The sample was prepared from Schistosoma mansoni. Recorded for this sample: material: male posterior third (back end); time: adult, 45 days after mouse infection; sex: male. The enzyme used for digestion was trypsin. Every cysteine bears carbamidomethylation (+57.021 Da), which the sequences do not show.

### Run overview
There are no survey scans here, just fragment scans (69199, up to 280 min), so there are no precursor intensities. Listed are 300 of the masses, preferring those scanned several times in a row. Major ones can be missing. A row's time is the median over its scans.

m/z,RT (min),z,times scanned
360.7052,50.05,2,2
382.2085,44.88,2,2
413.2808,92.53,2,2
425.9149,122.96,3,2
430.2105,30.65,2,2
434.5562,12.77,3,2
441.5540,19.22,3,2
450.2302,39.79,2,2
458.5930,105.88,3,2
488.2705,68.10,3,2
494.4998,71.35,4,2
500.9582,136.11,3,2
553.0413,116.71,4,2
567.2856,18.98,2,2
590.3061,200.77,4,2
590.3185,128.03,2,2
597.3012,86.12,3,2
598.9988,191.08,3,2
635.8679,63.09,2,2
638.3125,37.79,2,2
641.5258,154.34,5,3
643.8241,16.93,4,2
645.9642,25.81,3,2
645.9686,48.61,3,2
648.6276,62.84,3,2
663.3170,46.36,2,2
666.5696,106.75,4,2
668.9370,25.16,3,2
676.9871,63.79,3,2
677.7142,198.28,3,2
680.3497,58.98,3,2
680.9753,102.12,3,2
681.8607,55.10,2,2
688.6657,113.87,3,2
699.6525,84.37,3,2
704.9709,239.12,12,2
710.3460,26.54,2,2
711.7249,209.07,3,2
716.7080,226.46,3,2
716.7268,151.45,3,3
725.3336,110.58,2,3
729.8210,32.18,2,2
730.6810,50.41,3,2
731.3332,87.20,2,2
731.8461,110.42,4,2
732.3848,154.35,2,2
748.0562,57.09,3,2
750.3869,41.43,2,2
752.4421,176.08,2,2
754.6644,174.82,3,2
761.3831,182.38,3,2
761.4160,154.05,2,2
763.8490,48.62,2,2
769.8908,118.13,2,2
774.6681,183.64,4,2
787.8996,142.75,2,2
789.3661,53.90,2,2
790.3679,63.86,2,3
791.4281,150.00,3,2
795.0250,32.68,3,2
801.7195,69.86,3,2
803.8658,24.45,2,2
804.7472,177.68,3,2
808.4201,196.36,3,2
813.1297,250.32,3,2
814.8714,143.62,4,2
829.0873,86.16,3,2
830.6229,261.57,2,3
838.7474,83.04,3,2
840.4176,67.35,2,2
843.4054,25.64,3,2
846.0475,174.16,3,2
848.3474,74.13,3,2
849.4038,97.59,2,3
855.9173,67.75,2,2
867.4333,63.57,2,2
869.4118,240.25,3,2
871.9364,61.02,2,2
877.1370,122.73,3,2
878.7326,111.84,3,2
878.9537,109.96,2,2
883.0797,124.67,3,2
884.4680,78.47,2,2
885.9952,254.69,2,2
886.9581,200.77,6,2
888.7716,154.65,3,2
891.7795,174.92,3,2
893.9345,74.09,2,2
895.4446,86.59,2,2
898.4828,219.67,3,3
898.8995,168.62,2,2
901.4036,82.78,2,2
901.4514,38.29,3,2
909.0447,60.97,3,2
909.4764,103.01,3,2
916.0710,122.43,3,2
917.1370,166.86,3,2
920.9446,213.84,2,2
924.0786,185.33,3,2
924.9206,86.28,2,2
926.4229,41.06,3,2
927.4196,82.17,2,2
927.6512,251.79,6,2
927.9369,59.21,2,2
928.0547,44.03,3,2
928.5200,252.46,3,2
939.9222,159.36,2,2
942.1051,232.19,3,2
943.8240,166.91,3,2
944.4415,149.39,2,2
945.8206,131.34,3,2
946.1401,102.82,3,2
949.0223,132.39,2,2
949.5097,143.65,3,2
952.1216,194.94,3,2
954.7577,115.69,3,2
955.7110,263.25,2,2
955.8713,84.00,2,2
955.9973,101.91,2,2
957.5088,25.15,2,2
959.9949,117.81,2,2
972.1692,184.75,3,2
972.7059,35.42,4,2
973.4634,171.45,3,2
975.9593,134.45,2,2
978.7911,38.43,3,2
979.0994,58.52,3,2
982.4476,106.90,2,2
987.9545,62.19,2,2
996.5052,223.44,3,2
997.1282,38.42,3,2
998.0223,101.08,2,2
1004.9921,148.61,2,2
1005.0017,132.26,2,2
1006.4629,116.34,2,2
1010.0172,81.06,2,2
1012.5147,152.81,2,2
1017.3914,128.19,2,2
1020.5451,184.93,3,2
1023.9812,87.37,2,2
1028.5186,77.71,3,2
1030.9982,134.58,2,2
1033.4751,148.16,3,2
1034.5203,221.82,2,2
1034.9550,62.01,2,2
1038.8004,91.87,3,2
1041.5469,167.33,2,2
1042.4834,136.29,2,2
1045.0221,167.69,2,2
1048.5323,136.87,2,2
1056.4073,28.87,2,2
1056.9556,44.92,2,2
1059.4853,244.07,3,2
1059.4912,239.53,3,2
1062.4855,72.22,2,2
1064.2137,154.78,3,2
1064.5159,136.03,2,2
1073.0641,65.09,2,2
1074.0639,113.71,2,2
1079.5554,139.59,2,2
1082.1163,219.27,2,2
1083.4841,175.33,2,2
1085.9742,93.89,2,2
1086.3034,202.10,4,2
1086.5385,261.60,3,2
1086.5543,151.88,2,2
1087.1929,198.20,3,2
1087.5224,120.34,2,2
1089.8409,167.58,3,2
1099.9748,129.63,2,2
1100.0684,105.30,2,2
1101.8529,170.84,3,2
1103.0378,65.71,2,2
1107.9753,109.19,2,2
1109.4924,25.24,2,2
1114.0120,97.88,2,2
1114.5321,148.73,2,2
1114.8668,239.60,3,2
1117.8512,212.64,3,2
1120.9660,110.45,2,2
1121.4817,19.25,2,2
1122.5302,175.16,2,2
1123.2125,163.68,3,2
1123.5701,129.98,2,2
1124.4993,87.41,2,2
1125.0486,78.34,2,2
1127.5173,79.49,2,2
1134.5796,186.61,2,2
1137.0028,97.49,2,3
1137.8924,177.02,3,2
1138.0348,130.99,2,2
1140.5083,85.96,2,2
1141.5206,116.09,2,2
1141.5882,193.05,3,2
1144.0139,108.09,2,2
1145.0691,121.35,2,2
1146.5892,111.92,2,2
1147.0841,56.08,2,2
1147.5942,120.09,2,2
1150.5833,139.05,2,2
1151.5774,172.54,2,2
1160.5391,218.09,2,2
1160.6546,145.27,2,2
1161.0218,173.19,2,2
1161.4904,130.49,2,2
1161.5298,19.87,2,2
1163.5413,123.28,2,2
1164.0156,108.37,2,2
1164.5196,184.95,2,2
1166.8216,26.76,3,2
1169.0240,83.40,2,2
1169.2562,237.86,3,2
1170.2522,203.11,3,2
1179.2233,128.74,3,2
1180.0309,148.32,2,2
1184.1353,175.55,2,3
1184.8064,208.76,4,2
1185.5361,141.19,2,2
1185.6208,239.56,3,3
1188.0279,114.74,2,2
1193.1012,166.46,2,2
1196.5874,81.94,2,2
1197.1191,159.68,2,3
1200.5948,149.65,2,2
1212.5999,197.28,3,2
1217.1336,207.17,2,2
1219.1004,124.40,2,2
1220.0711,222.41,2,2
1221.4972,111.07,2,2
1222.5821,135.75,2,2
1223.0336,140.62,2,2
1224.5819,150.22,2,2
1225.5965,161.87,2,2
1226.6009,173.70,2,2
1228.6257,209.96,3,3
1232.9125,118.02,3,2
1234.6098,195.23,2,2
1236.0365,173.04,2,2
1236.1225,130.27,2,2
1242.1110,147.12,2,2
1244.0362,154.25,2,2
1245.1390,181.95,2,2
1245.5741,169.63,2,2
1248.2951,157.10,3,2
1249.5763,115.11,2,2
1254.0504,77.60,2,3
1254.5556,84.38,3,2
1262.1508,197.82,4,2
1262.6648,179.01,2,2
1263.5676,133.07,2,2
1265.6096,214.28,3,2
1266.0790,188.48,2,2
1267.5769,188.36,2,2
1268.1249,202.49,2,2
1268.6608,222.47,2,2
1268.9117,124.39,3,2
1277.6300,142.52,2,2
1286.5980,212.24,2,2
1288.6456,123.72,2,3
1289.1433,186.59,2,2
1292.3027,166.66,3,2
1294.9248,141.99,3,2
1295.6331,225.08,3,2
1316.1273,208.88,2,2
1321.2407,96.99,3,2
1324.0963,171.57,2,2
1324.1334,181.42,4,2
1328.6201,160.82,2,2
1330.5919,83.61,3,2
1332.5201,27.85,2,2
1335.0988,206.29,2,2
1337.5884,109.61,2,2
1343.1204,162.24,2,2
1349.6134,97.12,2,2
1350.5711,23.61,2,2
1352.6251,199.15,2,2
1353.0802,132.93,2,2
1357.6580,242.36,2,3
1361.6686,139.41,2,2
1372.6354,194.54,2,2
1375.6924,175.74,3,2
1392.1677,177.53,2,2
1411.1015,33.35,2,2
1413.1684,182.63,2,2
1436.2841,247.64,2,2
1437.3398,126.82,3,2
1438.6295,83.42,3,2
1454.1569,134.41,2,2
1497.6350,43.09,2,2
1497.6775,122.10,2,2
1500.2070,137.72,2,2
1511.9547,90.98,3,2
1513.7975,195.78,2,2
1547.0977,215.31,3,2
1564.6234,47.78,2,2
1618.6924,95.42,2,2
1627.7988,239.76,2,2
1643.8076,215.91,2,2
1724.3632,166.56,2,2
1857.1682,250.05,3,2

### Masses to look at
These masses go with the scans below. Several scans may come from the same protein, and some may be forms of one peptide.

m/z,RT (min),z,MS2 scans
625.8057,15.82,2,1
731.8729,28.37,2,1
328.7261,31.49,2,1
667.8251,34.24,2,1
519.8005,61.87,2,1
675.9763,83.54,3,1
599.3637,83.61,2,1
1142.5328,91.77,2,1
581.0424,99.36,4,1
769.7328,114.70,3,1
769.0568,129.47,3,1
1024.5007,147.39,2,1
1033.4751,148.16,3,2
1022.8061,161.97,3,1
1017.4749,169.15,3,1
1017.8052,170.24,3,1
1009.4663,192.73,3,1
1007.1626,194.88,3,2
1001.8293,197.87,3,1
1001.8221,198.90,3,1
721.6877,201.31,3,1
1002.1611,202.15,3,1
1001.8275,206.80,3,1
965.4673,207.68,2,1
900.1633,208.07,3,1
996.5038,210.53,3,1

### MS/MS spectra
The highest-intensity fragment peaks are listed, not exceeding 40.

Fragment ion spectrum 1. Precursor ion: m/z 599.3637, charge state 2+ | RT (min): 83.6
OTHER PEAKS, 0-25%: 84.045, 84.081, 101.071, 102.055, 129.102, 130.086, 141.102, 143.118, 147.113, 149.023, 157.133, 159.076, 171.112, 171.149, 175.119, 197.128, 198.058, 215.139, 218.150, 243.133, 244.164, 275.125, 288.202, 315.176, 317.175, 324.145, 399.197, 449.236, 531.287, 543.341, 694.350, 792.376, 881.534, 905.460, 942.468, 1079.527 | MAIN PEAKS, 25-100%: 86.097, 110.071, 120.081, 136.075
Candidates:
- ELAQQVLVVAK	90%
From: RNA helicase (A0A3Q0KCI5)
Peak assignments:
ion	m/z
imm. E-H2O	84.045
imm. K-NH3	84.081
imm. L/I	86.097
imm. Q	101.071
a1	102.055
y1-H2O	129.102
y1-NH3	130.086
y1	147.113
a2	215.139
y2	218.150
b2	243.133

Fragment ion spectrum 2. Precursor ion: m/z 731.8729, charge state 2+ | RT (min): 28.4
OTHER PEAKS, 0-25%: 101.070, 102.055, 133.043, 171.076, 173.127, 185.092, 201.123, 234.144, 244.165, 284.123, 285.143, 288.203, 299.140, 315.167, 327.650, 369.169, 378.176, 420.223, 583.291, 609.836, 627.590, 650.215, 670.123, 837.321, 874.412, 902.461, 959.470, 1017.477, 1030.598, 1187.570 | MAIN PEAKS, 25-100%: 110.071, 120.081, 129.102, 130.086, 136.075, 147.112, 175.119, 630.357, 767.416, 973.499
Candidates:
- KFYQEHPLSASR	90%
From: RNA helicase (A0A3Q0KCI5)
Peak assignments:
ion	m/z
imm. Q	101.070
imm. E	102.055
imm. H	110.071
imm. F	120.081
imm. Y	136.075
y1	175.119
y4	420.223
y6	630.357
y7	767.416
y10	1187.570

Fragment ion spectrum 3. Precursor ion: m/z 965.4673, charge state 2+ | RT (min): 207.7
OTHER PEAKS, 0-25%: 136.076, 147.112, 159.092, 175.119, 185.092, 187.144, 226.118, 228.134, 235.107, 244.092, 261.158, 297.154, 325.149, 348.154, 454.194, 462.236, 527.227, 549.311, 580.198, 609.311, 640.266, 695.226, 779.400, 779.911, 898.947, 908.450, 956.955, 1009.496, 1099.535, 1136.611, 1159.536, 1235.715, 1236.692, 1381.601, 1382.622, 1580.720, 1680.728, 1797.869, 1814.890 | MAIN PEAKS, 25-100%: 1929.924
Candidates:
- DQEGQDVLLFVDNIFR with a sodium ion in place of a proton (+21.982 Da); the site is not settled	40%
- something unlisted	60%
From: ATP synthase subunit beta (A0A3Q0KEM2), if the peptide is right
Peak assignments:
ion	m/z
y1	175.119
b2	244.092
y4	549.311
b5	580.198
b6	695.226
y15-H2O^2	898.947
parent-NH3^2	956.955
y10	1235.715
b12	1381.601
y15-NH3	1797.869
y15	1814.890
parent	1929.924

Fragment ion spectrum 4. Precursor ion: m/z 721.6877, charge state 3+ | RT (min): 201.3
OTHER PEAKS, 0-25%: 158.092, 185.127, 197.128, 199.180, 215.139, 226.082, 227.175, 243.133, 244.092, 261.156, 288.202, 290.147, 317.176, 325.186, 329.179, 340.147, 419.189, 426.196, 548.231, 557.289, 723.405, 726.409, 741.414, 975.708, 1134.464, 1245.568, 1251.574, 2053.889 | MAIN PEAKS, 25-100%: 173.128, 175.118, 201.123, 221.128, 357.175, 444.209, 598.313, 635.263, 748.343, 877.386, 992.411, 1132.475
Candidates:
- SLQDIIAILGM(ox)DELSEEDR	99%
From: ATP synthase subunit beta (A0A3Q0KEM2)
Peak assignments:
ion	m/z
y1-NH3	158.092
a2	173.128
y1	175.118
int(IA)	185.127
int(II-CO)	199.180
b2	201.123
int(EL-CO)	215.139
int(II)	227.175
int(EL)	243.133
int(QD)	244.092
y2	290.147
b3	329.179
int(LQD)	357.175
y3	419.189
b4-H2O	426.196
b4	444.209
y4	548.231
b5	557.289
y5	635.263
b7-H2O	723.405
b7	741.414
y6	748.343
y7	877.386
y8	992.411
y10-CH4SO	1132.475

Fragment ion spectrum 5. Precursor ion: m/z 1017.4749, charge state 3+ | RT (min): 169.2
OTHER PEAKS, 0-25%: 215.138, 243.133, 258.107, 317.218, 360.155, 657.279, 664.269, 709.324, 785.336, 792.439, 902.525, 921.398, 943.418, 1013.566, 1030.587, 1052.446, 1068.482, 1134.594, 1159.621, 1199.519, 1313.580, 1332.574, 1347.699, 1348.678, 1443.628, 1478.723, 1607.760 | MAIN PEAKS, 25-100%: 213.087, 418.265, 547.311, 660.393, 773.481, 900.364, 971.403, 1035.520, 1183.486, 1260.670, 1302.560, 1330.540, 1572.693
Candidates:
- MMSGIHQDAPDFIEMSTEQEILETGIK	99%
From: ATP synthase subunit beta (A0A3Q0KEM2)
Peak assignments:
ion	m/z
int(PD)	213.087
int(IE-CO)	215.138
int(IE)	243.133
int(EQ)	258.107
y3	317.218
int(PDF)	360.155
y4	418.265
y5	547.311
b6	657.279
y6	660.393
y7	773.481
b7	785.336
b8	900.364
y8	902.525
b9	971.403
y9-NH3	1013.566
y9	1030.587
y10	1159.621
b11	1183.486
y11	1260.670
a12	1302.560
b12	1330.540
y12	1347.699
b13	1443.628
y13	1478.723
b14	1572.693
y14	1607.760

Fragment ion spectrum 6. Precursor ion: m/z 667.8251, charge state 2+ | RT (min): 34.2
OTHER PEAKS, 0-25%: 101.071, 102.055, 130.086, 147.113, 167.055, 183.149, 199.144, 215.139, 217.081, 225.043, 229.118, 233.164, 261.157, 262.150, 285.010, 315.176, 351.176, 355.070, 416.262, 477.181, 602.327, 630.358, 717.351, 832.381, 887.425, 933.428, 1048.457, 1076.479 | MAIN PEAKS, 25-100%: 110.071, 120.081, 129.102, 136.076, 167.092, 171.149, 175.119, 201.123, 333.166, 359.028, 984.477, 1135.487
Candidates:
- FYQEHPLSASR	90%
From: RNA helicase (A0A3Q0KCI5)
Peak assignments:
ion	m/z
imm. Q	101.071
imm. E	102.055
imm. H	110.071
imm. F	120.081
imm. Y	136.076
y1	175.119
y2	262.150
y3-H2O	315.176
y6	630.358

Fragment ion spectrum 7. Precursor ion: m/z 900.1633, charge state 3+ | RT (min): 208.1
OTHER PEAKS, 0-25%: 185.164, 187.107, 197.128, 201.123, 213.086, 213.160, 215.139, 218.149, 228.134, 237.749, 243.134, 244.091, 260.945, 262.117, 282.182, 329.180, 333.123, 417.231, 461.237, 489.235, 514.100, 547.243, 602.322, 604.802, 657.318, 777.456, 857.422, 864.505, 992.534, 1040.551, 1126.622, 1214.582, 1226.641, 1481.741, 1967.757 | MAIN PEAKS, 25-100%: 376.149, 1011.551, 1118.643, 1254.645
Candidates:
- DVPRPVLSFNELNVPDYILSVIAK	90%
From: RNA helicase (A0A3Q0KCI5)
Peak assignments:
ion	m/z
a2	187.107
y2-NH3	201.123
y2	218.149
int(PDY)	376.149
int(PDYI)	489.235
b7	777.456
b8	864.505
b9	1011.551
y10	1118.643
b11	1254.645

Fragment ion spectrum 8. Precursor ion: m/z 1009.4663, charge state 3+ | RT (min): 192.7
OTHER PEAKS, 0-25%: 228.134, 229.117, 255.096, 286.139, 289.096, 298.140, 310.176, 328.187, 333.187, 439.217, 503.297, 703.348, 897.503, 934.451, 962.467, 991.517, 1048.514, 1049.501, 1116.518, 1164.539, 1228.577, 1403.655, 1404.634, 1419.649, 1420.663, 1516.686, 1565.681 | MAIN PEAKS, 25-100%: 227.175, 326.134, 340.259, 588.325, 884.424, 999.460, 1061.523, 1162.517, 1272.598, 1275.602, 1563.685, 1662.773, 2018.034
Candidates:
- GLDIDNIEYVVNFDFPNQTEDYIHR	60%
- something unlisted	40%
From: RNA helicase (A0A3Q0KCI5), if the peptide is right
Peak assignments:
ion	m/z
b3	286.139
y4	588.325
y5	703.348
y10	1272.598
y11	1419.649
y11 iso1	1420.663
y12-H2O	1516.686

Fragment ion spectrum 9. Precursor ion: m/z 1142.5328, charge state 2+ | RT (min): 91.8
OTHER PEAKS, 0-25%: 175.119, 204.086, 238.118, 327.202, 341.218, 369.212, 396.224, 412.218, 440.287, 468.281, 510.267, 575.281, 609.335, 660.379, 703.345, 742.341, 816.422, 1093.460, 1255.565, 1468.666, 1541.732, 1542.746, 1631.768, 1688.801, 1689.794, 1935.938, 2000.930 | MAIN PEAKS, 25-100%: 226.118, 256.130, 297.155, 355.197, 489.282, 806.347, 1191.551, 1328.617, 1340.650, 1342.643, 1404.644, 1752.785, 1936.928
Candidates:
- IPSAVGYQPTLATDM(ox)GSM(ox)QER	60%
- something unlisted	40%
From: ATP synthase subunit beta (A0A3Q0KEM2), if the peptide is right
Peak assignments:
ion	m/z
y1	175.119
a4	341.218
b4	369.212
a5	440.287
b5	468.281
y7-CH4SO	806.347
b8	816.422
y10-CH4SO	1093.460
y13-CH4SO	1404.644
y16-CH4SO	1752.785

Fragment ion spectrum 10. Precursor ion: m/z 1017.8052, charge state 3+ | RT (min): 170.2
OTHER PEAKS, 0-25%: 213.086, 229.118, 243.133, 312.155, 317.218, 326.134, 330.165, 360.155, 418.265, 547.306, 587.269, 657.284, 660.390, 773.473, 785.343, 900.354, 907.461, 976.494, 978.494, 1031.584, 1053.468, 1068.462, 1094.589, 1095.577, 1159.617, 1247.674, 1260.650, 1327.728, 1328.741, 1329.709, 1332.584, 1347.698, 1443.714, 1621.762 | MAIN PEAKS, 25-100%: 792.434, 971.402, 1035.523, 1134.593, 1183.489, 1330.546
Candidates:
- MMSGIHQDAPDFIEMSTEQEILETGIK as its M+1 isotope	85%
- something unlisted	15%
From: ATP synthase subunit beta (A0A3Q0KEM2)
Peak assignments:
ion	m/z
int(PD)	213.086
int(IE)	243.133
y3	317.218
int(PDF)	360.155
y4	418.265
y5	547.306
b6	657.284
y6	660.390
y7	773.473
b7	785.343
b8	900.354
b9	971.402
b10	1068.462
y10	1159.617
b11	1183.489
y11	1260.650
b12	1330.546
y12	1347.698

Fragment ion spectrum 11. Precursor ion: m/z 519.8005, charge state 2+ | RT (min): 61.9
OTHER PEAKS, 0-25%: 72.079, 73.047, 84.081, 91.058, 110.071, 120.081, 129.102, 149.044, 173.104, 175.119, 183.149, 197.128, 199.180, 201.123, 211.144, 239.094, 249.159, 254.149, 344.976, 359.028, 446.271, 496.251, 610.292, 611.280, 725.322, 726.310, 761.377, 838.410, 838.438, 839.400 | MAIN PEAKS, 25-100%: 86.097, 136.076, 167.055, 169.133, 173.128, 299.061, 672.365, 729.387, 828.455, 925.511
Candidates:
- IPVGPETLGR	99%
From: ATP synthase subunit beta (A0A3Q0KEM2)
Peak assignments:
ion	m/z
imm. V	72.079
imm. L/I	86.097
int(PV-CO)	169.133
y1	175.119
a2	183.149
int(PV)	197.128
b2	211.144
int(PVG)	254.149
y4	446.271
y6	672.365
y7	729.387
y8	828.455
y9	925.511

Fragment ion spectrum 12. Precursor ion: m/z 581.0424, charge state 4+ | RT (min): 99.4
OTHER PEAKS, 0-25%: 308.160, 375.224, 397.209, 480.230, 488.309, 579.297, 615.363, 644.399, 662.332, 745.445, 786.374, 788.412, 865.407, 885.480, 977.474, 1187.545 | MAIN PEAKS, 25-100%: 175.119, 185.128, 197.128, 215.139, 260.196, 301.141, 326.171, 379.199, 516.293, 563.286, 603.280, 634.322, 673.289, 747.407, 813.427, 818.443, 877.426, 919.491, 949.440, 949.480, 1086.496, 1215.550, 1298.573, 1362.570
Candidates:
- TREGNDLYHEM(ox)ITTGVIDLK	99%
From: ATP synthase subunit beta (A0A3Q0KEM2)
Peak assignments:
ion	m/z
y2	260.196
y3	375.224
y4	488.309
y6	644.399
b6	673.289
y7	745.445
b7	786.374
b8	949.440
b9	1086.496
a10	1187.545
b10	1215.550
b11-CH4SO	1298.573
b11	1362.570

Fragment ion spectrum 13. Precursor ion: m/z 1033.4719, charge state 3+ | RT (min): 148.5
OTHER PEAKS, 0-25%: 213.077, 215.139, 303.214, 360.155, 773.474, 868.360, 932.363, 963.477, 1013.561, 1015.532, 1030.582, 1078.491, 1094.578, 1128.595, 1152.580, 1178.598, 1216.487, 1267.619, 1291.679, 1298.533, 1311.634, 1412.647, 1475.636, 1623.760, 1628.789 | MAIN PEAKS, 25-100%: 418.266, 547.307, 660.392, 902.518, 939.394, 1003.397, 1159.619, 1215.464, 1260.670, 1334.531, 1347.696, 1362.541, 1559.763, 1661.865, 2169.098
Compared with scan 5, the neutral mass is about 47.99 Da heavier. The peaks in common include scan 5's y5, y6, y7, y8, y9, y10, y11 and y12.
Candidates:
- MM(diox)SGIHQDAPDFIEM(ox)STEQEILETGIK	55%
- M(diox)MSGIHQDAPDFIEM(ox)STEQEILETGIK	30%
- something unlisted	15%
Same sequence; the site is what is uncertain.
From: ATP synthase subunit beta (A0A3Q0KEM2), if the peptide is right
Peak assignments (best match):
ion	m/z
int(PDF)	360.155
y4	418.266
y5	547.307
y6	660.392
y7	773.474
y8	902.518
b8	932.363
b9	1003.397
y9	1030.582
y10	1159.619
b11	1215.464
y11	1260.670
y12	1347.696
b12	1362.541
b13	1475.636
y14	1623.760

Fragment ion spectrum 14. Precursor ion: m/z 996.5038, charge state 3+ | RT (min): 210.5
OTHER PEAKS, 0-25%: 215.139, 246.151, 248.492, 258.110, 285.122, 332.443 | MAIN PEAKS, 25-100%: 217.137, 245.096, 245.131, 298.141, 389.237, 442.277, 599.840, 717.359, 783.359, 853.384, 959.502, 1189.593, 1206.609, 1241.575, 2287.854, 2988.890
Candidates:
- MIINGELDHIPEAAFFMVGGIEDVLEK	60%
- something unlisted	40%
From: ATP synthase subunit beta (A0A3Q0KEM2), if the peptide is right
Peak assignments:
ion	m/z
a2	217.137
b2	245.131
int(PEA)	298.141
y3	389.237
b13^2	717.359
y9	959.502
y11	1189.593
b23-H2O^2	1241.575

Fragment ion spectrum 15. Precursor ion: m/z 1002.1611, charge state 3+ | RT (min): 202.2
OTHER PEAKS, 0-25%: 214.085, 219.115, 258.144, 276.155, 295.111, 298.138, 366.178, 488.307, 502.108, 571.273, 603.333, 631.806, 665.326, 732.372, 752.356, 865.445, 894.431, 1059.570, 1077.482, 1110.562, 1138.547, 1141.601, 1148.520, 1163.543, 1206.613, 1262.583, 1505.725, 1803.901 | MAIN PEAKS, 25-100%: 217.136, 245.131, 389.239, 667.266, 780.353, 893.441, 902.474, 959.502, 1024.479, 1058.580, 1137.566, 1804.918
Candidates:
- MIIN(deam)GELDHIPEAAFFM(ox)VGGIEDVLEK	80%
- something unlisted	20%
From: ATP synthase subunit beta (A0A3Q0KEM2), if the peptide is right
Peak assignments:
ion	m/z
a2	217.136
int(AF)	219.115
b2	245.131
y2-H2O	258.144
y2	276.155
int(FM(ox))	295.111
int(PEA)	298.138
int(LDH)	366.178
y3	389.239
y4	488.307
y5	603.333
y6	732.372
y8	902.474
y9	959.502
b9	1024.479
y10	1058.580
b10	1137.566
y11-CH4SO	1141.601
b14	1505.725

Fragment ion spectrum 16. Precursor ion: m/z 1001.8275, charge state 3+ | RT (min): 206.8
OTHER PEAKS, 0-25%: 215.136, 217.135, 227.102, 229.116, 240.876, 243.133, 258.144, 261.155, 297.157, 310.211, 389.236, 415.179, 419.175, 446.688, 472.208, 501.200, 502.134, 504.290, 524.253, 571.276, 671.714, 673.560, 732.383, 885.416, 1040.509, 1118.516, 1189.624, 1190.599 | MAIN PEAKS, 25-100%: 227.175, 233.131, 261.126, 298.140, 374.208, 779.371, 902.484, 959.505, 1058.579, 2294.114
Candidates:
- M(ox)IINGELDHIPEAAFFMVGGIEDVLEK	90%
From: ATP synthase subunit beta (A0A3Q0KEM2)
Peak assignments:
ion	m/z
int(PE)	227.102
int(II)	227.175
a2	233.131
int(EL)	243.133
y2-H2O	258.144
b2	261.126
int(PEA)	298.140
b3-CH4SO	310.211
b3	374.208
y3	389.236
y6	732.383
b8-NH3	885.416
y8	902.484
y9	959.505
y10	1058.579
y11	1189.624

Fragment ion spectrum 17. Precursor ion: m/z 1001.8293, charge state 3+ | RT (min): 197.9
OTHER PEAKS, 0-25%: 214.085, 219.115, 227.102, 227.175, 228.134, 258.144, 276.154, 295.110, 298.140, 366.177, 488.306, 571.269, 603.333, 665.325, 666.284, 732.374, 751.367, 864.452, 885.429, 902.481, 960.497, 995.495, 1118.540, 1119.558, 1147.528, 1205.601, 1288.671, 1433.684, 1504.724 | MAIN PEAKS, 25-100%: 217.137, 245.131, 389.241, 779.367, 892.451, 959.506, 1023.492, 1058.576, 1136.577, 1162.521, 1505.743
Same precursor as scan 16, but 9 min earlier. A modification may sit on another residue here, which would move the fragments between the two sites. Shared peaks include scan 16's y3, y6, y8, y9 and y10.
Candidates:
- MIINGELDHIPEAAFFM(ox)VGGIEDVLEK	99%
From: ATP synthase subunit beta (A0A3Q0KEM2)
Peak assignments:
ion	m/z
a2	217.137
int(PE)	227.102
int(II)	227.175
int(IN)	228.134
b2	245.131
y2-H2O	258.144
y2	276.154
int(FM(ox))	295.110
int(PEA)	298.140
int(LDH)	366.177
y3	389.241
y4	488.306
y5	603.333
y6	732.374
y8	902.481
y9	959.506
a9	995.495
b9	1023.492
y10	1058.576
b10-NH3	1119.558
b10	1136.577
y11	1205.601
y12-CH4SO	1288.671
b13	1433.684
b14	1504.724

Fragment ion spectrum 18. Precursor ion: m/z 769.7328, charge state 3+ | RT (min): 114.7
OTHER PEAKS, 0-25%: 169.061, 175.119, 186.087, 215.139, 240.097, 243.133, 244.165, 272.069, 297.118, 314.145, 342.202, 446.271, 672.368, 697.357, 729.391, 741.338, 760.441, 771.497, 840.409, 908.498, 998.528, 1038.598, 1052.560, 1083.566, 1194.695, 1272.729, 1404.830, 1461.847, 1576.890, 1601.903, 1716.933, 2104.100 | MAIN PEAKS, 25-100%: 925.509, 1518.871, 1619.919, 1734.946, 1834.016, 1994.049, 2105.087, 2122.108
Against scan 11, this peptide measures about 1268.59 Da heavier. Shared peaks include scan 11's y1, y4, y6, y7 and y9.
Candidates:
- GQQCVDTGGPIRIPVGPETLGR	99%
From: ATP synthase subunit beta (A0A3Q0KEM2)
Peak assignments:
ion	m/z
b2-NH3	169.061
y1	175.119
b2	186.087
int(TL)	215.139
b3-NH3	297.118
b3	314.145
y4	446.271
y6	672.368
y7	729.391
y9	925.509
y10	1038.598
y20-H2O^2	1052.560
y11	1194.695
y13	1404.830
y14	1461.847
y15	1518.871
y16-H2O	1601.903
y16	1619.919
y17-H2O	1716.933
y17	1734.946
y18	1834.016
y19	1994.049
y20-H2O	2104.100
y20-NH3	2105.087
y20	2122.108

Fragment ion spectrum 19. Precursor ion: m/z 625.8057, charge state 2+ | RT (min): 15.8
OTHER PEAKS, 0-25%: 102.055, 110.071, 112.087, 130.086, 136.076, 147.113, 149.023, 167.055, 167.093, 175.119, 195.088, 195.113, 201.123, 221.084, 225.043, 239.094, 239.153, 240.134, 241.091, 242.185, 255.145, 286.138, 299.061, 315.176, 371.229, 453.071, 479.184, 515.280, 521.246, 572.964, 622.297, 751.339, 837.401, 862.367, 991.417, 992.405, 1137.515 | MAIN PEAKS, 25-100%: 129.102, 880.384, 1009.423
Candidates:
- LKEEETSCVR	99%
From: Transmembrane protein (A0A5K4F4A3)
Peak assignments:
ion	m/z
imm. E	102.055
imm. R-NH3	112.087
y1	175.119
b2	242.185
b3	371.229
y4	521.246
y5	622.297
y6	751.339
y7-H2O	862.367
y7	880.384
y8-H2O	991.417
y8-NH3	992.405
y8	1009.423
y9	1137.515

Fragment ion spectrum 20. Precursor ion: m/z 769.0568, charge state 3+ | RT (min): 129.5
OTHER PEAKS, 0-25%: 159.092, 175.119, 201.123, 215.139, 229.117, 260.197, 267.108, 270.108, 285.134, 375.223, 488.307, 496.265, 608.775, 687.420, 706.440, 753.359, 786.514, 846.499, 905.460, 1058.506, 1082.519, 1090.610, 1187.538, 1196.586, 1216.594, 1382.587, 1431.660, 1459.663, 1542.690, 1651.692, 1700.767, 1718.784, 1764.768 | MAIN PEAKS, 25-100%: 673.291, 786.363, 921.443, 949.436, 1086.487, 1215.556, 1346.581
Against scan 12, this peptide measures about 15.99 Da lighter. Recurring here: that scan's b6, b7, b8, b9, y2, y3 and y4. Shifted by that mass: that scan's b11 to 1346.581.
Candidates:
- TREGNDLYHEMITTGVIDLK	99%
From: ATP synthase subunit beta (A0A3Q0KEM2)
Peak assignments:
ion	m/z
int(DL-CO)	201.123
int(IT)	215.139
int(DL)	229.117
y2	260.197
int(HE)	267.108
y3	375.223
y4	488.307
b6	673.291
b7	786.363
y8	846.499
a8	921.443
b8	949.436
a9	1058.506
b9	1086.487
y10	1090.610
b11	1346.581
a12	1431.660
b12	1459.663
b13-H2O	1542.690
b15-H2O	1700.767
b15	1718.784

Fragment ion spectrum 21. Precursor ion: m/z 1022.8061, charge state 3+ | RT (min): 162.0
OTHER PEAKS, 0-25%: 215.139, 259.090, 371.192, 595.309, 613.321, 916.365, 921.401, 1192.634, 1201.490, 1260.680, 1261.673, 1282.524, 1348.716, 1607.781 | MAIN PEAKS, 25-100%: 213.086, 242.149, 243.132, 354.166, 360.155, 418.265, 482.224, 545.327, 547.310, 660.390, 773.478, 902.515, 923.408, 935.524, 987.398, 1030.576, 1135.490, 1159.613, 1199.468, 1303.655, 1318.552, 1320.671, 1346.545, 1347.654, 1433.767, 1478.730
Against scan 5, the neutral mass is about 15.99 Da heavier. Shared peaks include that scan's y6, y7, y8, y9, y10, y11, y13 and y14. Shifted by that mass: scan 5's b8 to 916.365, b9 to 987.398, b11 to 1199.468, b12 to 1346.545.
Candidates:
- MM(ox)SGIHQDAPDFIEMSTEQEILETGIK	55%
- M(ox)MSGIHQDAPDFIEMSTEQEILETGIK	40%
Same sequence; the site is what is uncertain.
From: ATP synthase subunit beta (A0A3Q0KEM2)
Peak assignments (best match):
ion	m/z
int(PD)	213.086
int(IE-CO)	215.139
int(IE)	243.132
int(PDF)	360.155
int(QEI)	371.192
y4	418.265
y5	547.310
y6	660.390
y7	773.478
y8	902.515
b8	916.365
b9	987.398
y9	1030.576
y10	1159.613
b11	1199.468
y11	1260.680
y11 iso1	1261.673
a12	1318.552
b12	1346.545
y13	1478.730
y14	1607.781

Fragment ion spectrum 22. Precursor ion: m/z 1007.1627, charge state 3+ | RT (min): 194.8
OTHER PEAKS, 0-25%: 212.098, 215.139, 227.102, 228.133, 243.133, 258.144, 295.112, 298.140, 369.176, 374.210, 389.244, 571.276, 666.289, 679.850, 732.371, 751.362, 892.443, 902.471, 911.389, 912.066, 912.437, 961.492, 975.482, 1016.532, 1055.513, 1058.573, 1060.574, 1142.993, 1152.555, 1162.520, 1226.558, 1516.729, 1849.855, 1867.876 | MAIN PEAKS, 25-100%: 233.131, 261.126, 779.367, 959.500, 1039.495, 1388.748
Against scan 17, the neutral mass is about 16.00 Da heavier. Shared peaks include that scan's y3, y6, y8, y9 and y10. Shifted by that mass: that scan's b2 to 261.126, b9 to 1039.495, b10 to 1152.555.
Candidates:
- M(ox)IINGELDHIPEAAFFM(ox)VGGIEDVLEK	90%
From: ATP synthase subunit beta (A0A3Q0KEM2)
Peak assignments:
ion	m/z
int(EL-CO)	215.139
int(PE)	227.102
int(IN)	228.133
a2	233.131
int(EL)	243.133
y2-H2O	258.144
b2	261.126
int(FM(ox))	295.112
int(PEA)	298.140
int(PEAA)	369.176
b3	374.210
y3	389.244
y6	732.371
y8	902.471
y9	959.500
b9-CH4SO	975.482
b9	1039.495
y10	1058.573
b10	1152.555

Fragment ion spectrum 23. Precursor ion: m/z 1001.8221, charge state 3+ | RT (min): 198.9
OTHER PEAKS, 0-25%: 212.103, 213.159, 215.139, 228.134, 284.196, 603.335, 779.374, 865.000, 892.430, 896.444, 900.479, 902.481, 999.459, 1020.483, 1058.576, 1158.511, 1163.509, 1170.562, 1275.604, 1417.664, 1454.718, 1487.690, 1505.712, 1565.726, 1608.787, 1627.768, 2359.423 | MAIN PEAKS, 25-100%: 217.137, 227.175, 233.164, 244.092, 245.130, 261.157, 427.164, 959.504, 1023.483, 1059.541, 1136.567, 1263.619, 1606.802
Same precursor as scan 16, but 8 min earlier. A modification may sit on another residue here, which would move the fragments between the two sites. Recurring here: scan 16's y8, y9 and y10.
Candidates:
- MIINGELDHIPEAAFFM(ox)VGGIEDVLEK	90%
From: ATP synthase subunit beta (A0A3Q0KEM2)
Peak assignments:
ion	m/z
a2	217.137
int(GGI)	228.134
b2	245.130
y5	603.335
y8	902.481
y9	959.504
b9	1023.483
y10	1058.576
y19^2	1059.541
b10	1136.567
b14-NH3	1487.690

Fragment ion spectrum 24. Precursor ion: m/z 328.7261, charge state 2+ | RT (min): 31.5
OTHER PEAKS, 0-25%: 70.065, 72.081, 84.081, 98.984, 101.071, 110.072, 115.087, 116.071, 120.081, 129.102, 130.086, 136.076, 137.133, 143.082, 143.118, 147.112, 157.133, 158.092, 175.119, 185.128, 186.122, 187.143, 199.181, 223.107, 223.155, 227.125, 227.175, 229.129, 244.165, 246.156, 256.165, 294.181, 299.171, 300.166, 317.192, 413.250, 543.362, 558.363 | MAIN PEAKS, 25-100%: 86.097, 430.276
Candidates: no peptide assigned

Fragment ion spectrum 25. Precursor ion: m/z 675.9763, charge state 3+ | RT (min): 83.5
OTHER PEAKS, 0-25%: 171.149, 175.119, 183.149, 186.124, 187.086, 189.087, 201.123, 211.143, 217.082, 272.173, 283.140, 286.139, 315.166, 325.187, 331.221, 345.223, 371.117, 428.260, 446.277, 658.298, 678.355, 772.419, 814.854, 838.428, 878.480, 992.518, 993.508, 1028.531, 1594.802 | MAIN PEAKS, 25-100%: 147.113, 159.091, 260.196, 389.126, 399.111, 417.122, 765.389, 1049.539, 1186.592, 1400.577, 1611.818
Candidates: no reliable match

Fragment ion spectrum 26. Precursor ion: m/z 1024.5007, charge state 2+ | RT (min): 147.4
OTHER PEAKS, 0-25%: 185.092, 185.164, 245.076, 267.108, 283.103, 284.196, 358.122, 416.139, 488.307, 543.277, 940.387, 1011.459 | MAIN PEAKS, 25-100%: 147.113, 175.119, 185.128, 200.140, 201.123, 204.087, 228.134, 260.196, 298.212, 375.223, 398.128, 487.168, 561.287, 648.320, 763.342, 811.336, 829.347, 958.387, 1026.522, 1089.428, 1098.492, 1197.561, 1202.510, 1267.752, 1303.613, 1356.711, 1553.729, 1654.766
Compared with scan 20, this peptide measures about 257.16 Da lighter. Recurring here: that scan's y2, y3 and y4. Shifted by that mass: scan 20's b6 to 416.139 (b4 here), b11 to 1089.428 (b9 here), b12 to 1202.510 (b10 here).
Candidates:
- EGNDLYHEMITTGVIDLK	99%
From: ATP synthase subunit beta (A0A3Q0KEM2)
Peak assignments:
ion	m/z
y1	147.113
y2	260.196
b3-H2O	283.103
y3	375.223
b4-H2O	398.128
b4	416.139
y4	488.307
b7-H2O	811.336
b7	829.347
b8-H2O	940.387
b8	958.387
b9	1089.428
b10	1202.510
y12	1356.711

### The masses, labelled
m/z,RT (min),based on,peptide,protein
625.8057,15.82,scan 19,LKEEETSCVR,Transmembrane protein (A0A5K4F4A3)
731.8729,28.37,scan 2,KFYQEHPLSASR,RNA helicase (A0A3Q0KCI5)
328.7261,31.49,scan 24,unknown,-
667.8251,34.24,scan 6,FYQEHPLSASR,RNA helicase (A0A3Q0KCI5)
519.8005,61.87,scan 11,IPVGPETLGR,ATP synthase subunit beta (A0A3Q0KEM2)
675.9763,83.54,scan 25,unknown,-
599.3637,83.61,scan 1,ELAQQVLVVAK,RNA helicase (A0A3Q0KCI5)
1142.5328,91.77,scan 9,IPSAVGYQPTLATDM(ox)GSM(ox)QER (uncertain),"ATP synthase subunit beta (A0A3Q0KEM2), if the peptide is right"
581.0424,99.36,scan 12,TREGNDLYHEM(ox)ITTGVIDLK,ATP synthase subunit beta (A0A3Q0KEM2)
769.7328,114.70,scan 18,GQQCVDTGGPIRIPVGPETLGR,ATP synthase subunit beta (A0A3Q0KEM2)
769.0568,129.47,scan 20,TREGNDLYHEMITTGVIDLK,ATP synthase subunit beta (A0A3Q0KEM2)
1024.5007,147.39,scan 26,EGNDLYHEMITTGVIDLK,ATP synthase subunit beta (A0A3Q0KEM2)
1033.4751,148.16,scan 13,MM(diox)SGIHQDAPDFIEM(ox)STEQEILETGIK (uncertain),"ATP synthase subunit beta (A0A3Q0KEM2), if the peptide is right"
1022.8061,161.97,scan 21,MM(ox)SGIHQDAPDFIEMSTEQEILETGIK (site uncertain),ATP synthase subunit beta (A0A3Q0KEM2)
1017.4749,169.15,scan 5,MMSGIHQDAPDFIEMSTEQEILETGIK,ATP synthase subunit beta (A0A3Q0KEM2)
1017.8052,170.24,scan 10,MMSGIHQDAPDFIEMSTEQEILETGIK as its M+1 isotope,ATP synthase subunit beta (A0A3Q0KEM2)
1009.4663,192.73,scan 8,GLDIDNIEYVVNFDFPNQTEDYIHR (uncertain),"RNA helicase (A0A3Q0KCI5), if the peptide is right"
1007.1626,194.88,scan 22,M(ox)IINGELDHIPEAAFFM(ox)VGGIEDVLEK,ATP synthase subunit beta (A0A3Q0KEM2)
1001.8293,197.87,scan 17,MIINGELDHIPEAAFFM(ox)VGGIEDVLEK,ATP synthase subunit beta (A0A3Q0KEM2)
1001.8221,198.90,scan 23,MIINGELDHIPEAAFFM(ox)VGGIEDVLEK,ATP synthase subunit beta (A0A3Q0KEM2)
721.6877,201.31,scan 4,SLQDIIAILGM(ox)DELSEEDR,ATP synthase subunit beta (A0A3Q0KEM2)
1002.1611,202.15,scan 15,MIIN(deam)GELDHIPEAAFFM(ox)VGGIEDVLEK (uncertain),"ATP synthase subunit beta (A0A3Q0KEM2), if the peptide is right"
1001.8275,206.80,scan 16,M(ox)IINGELDHIPEAAFFMVGGIEDVLEK,ATP synthase subunit beta (A0A3Q0KEM2)
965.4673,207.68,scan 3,DQEGQDVLLFVDNIFR + a sodium ion in place of a proton (+21.982 Da) (site open) (only a guess),"ATP synthase subunit beta (A0A3Q0KEM2), if the peptide is right"
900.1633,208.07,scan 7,DVPRPVLSFNELNVPDYILSVIAK,RNA helicase (A0A3Q0KCI5)
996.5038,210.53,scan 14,MIINGELDHIPEAAFFMVGGIEDVLEK (uncertain),"ATP synthase subunit beta (A0A3Q0KEM2), if the peptide is right"

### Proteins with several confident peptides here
- Scans 1, 2, 6 and 7: 4 peptides of RNA helicase (A0A3Q0KCI5). These scans cover residues 52-63, 83-106 and 173-183 of its 766 residues. Scan 8 may belong here too.
- Scans 4, 5, 10, 11, 12, 16, 17, 18, 20, 21, 22, 23 and 26: 7 peptides of ATP synthase subunit beta (A0A3Q0KEM2). These scans cover residues 111-132, 151-177, 229-248, 422-440 and 482-508 of its 517 residues. Scans 3, 9, 13, 14 and 15 may belong here too.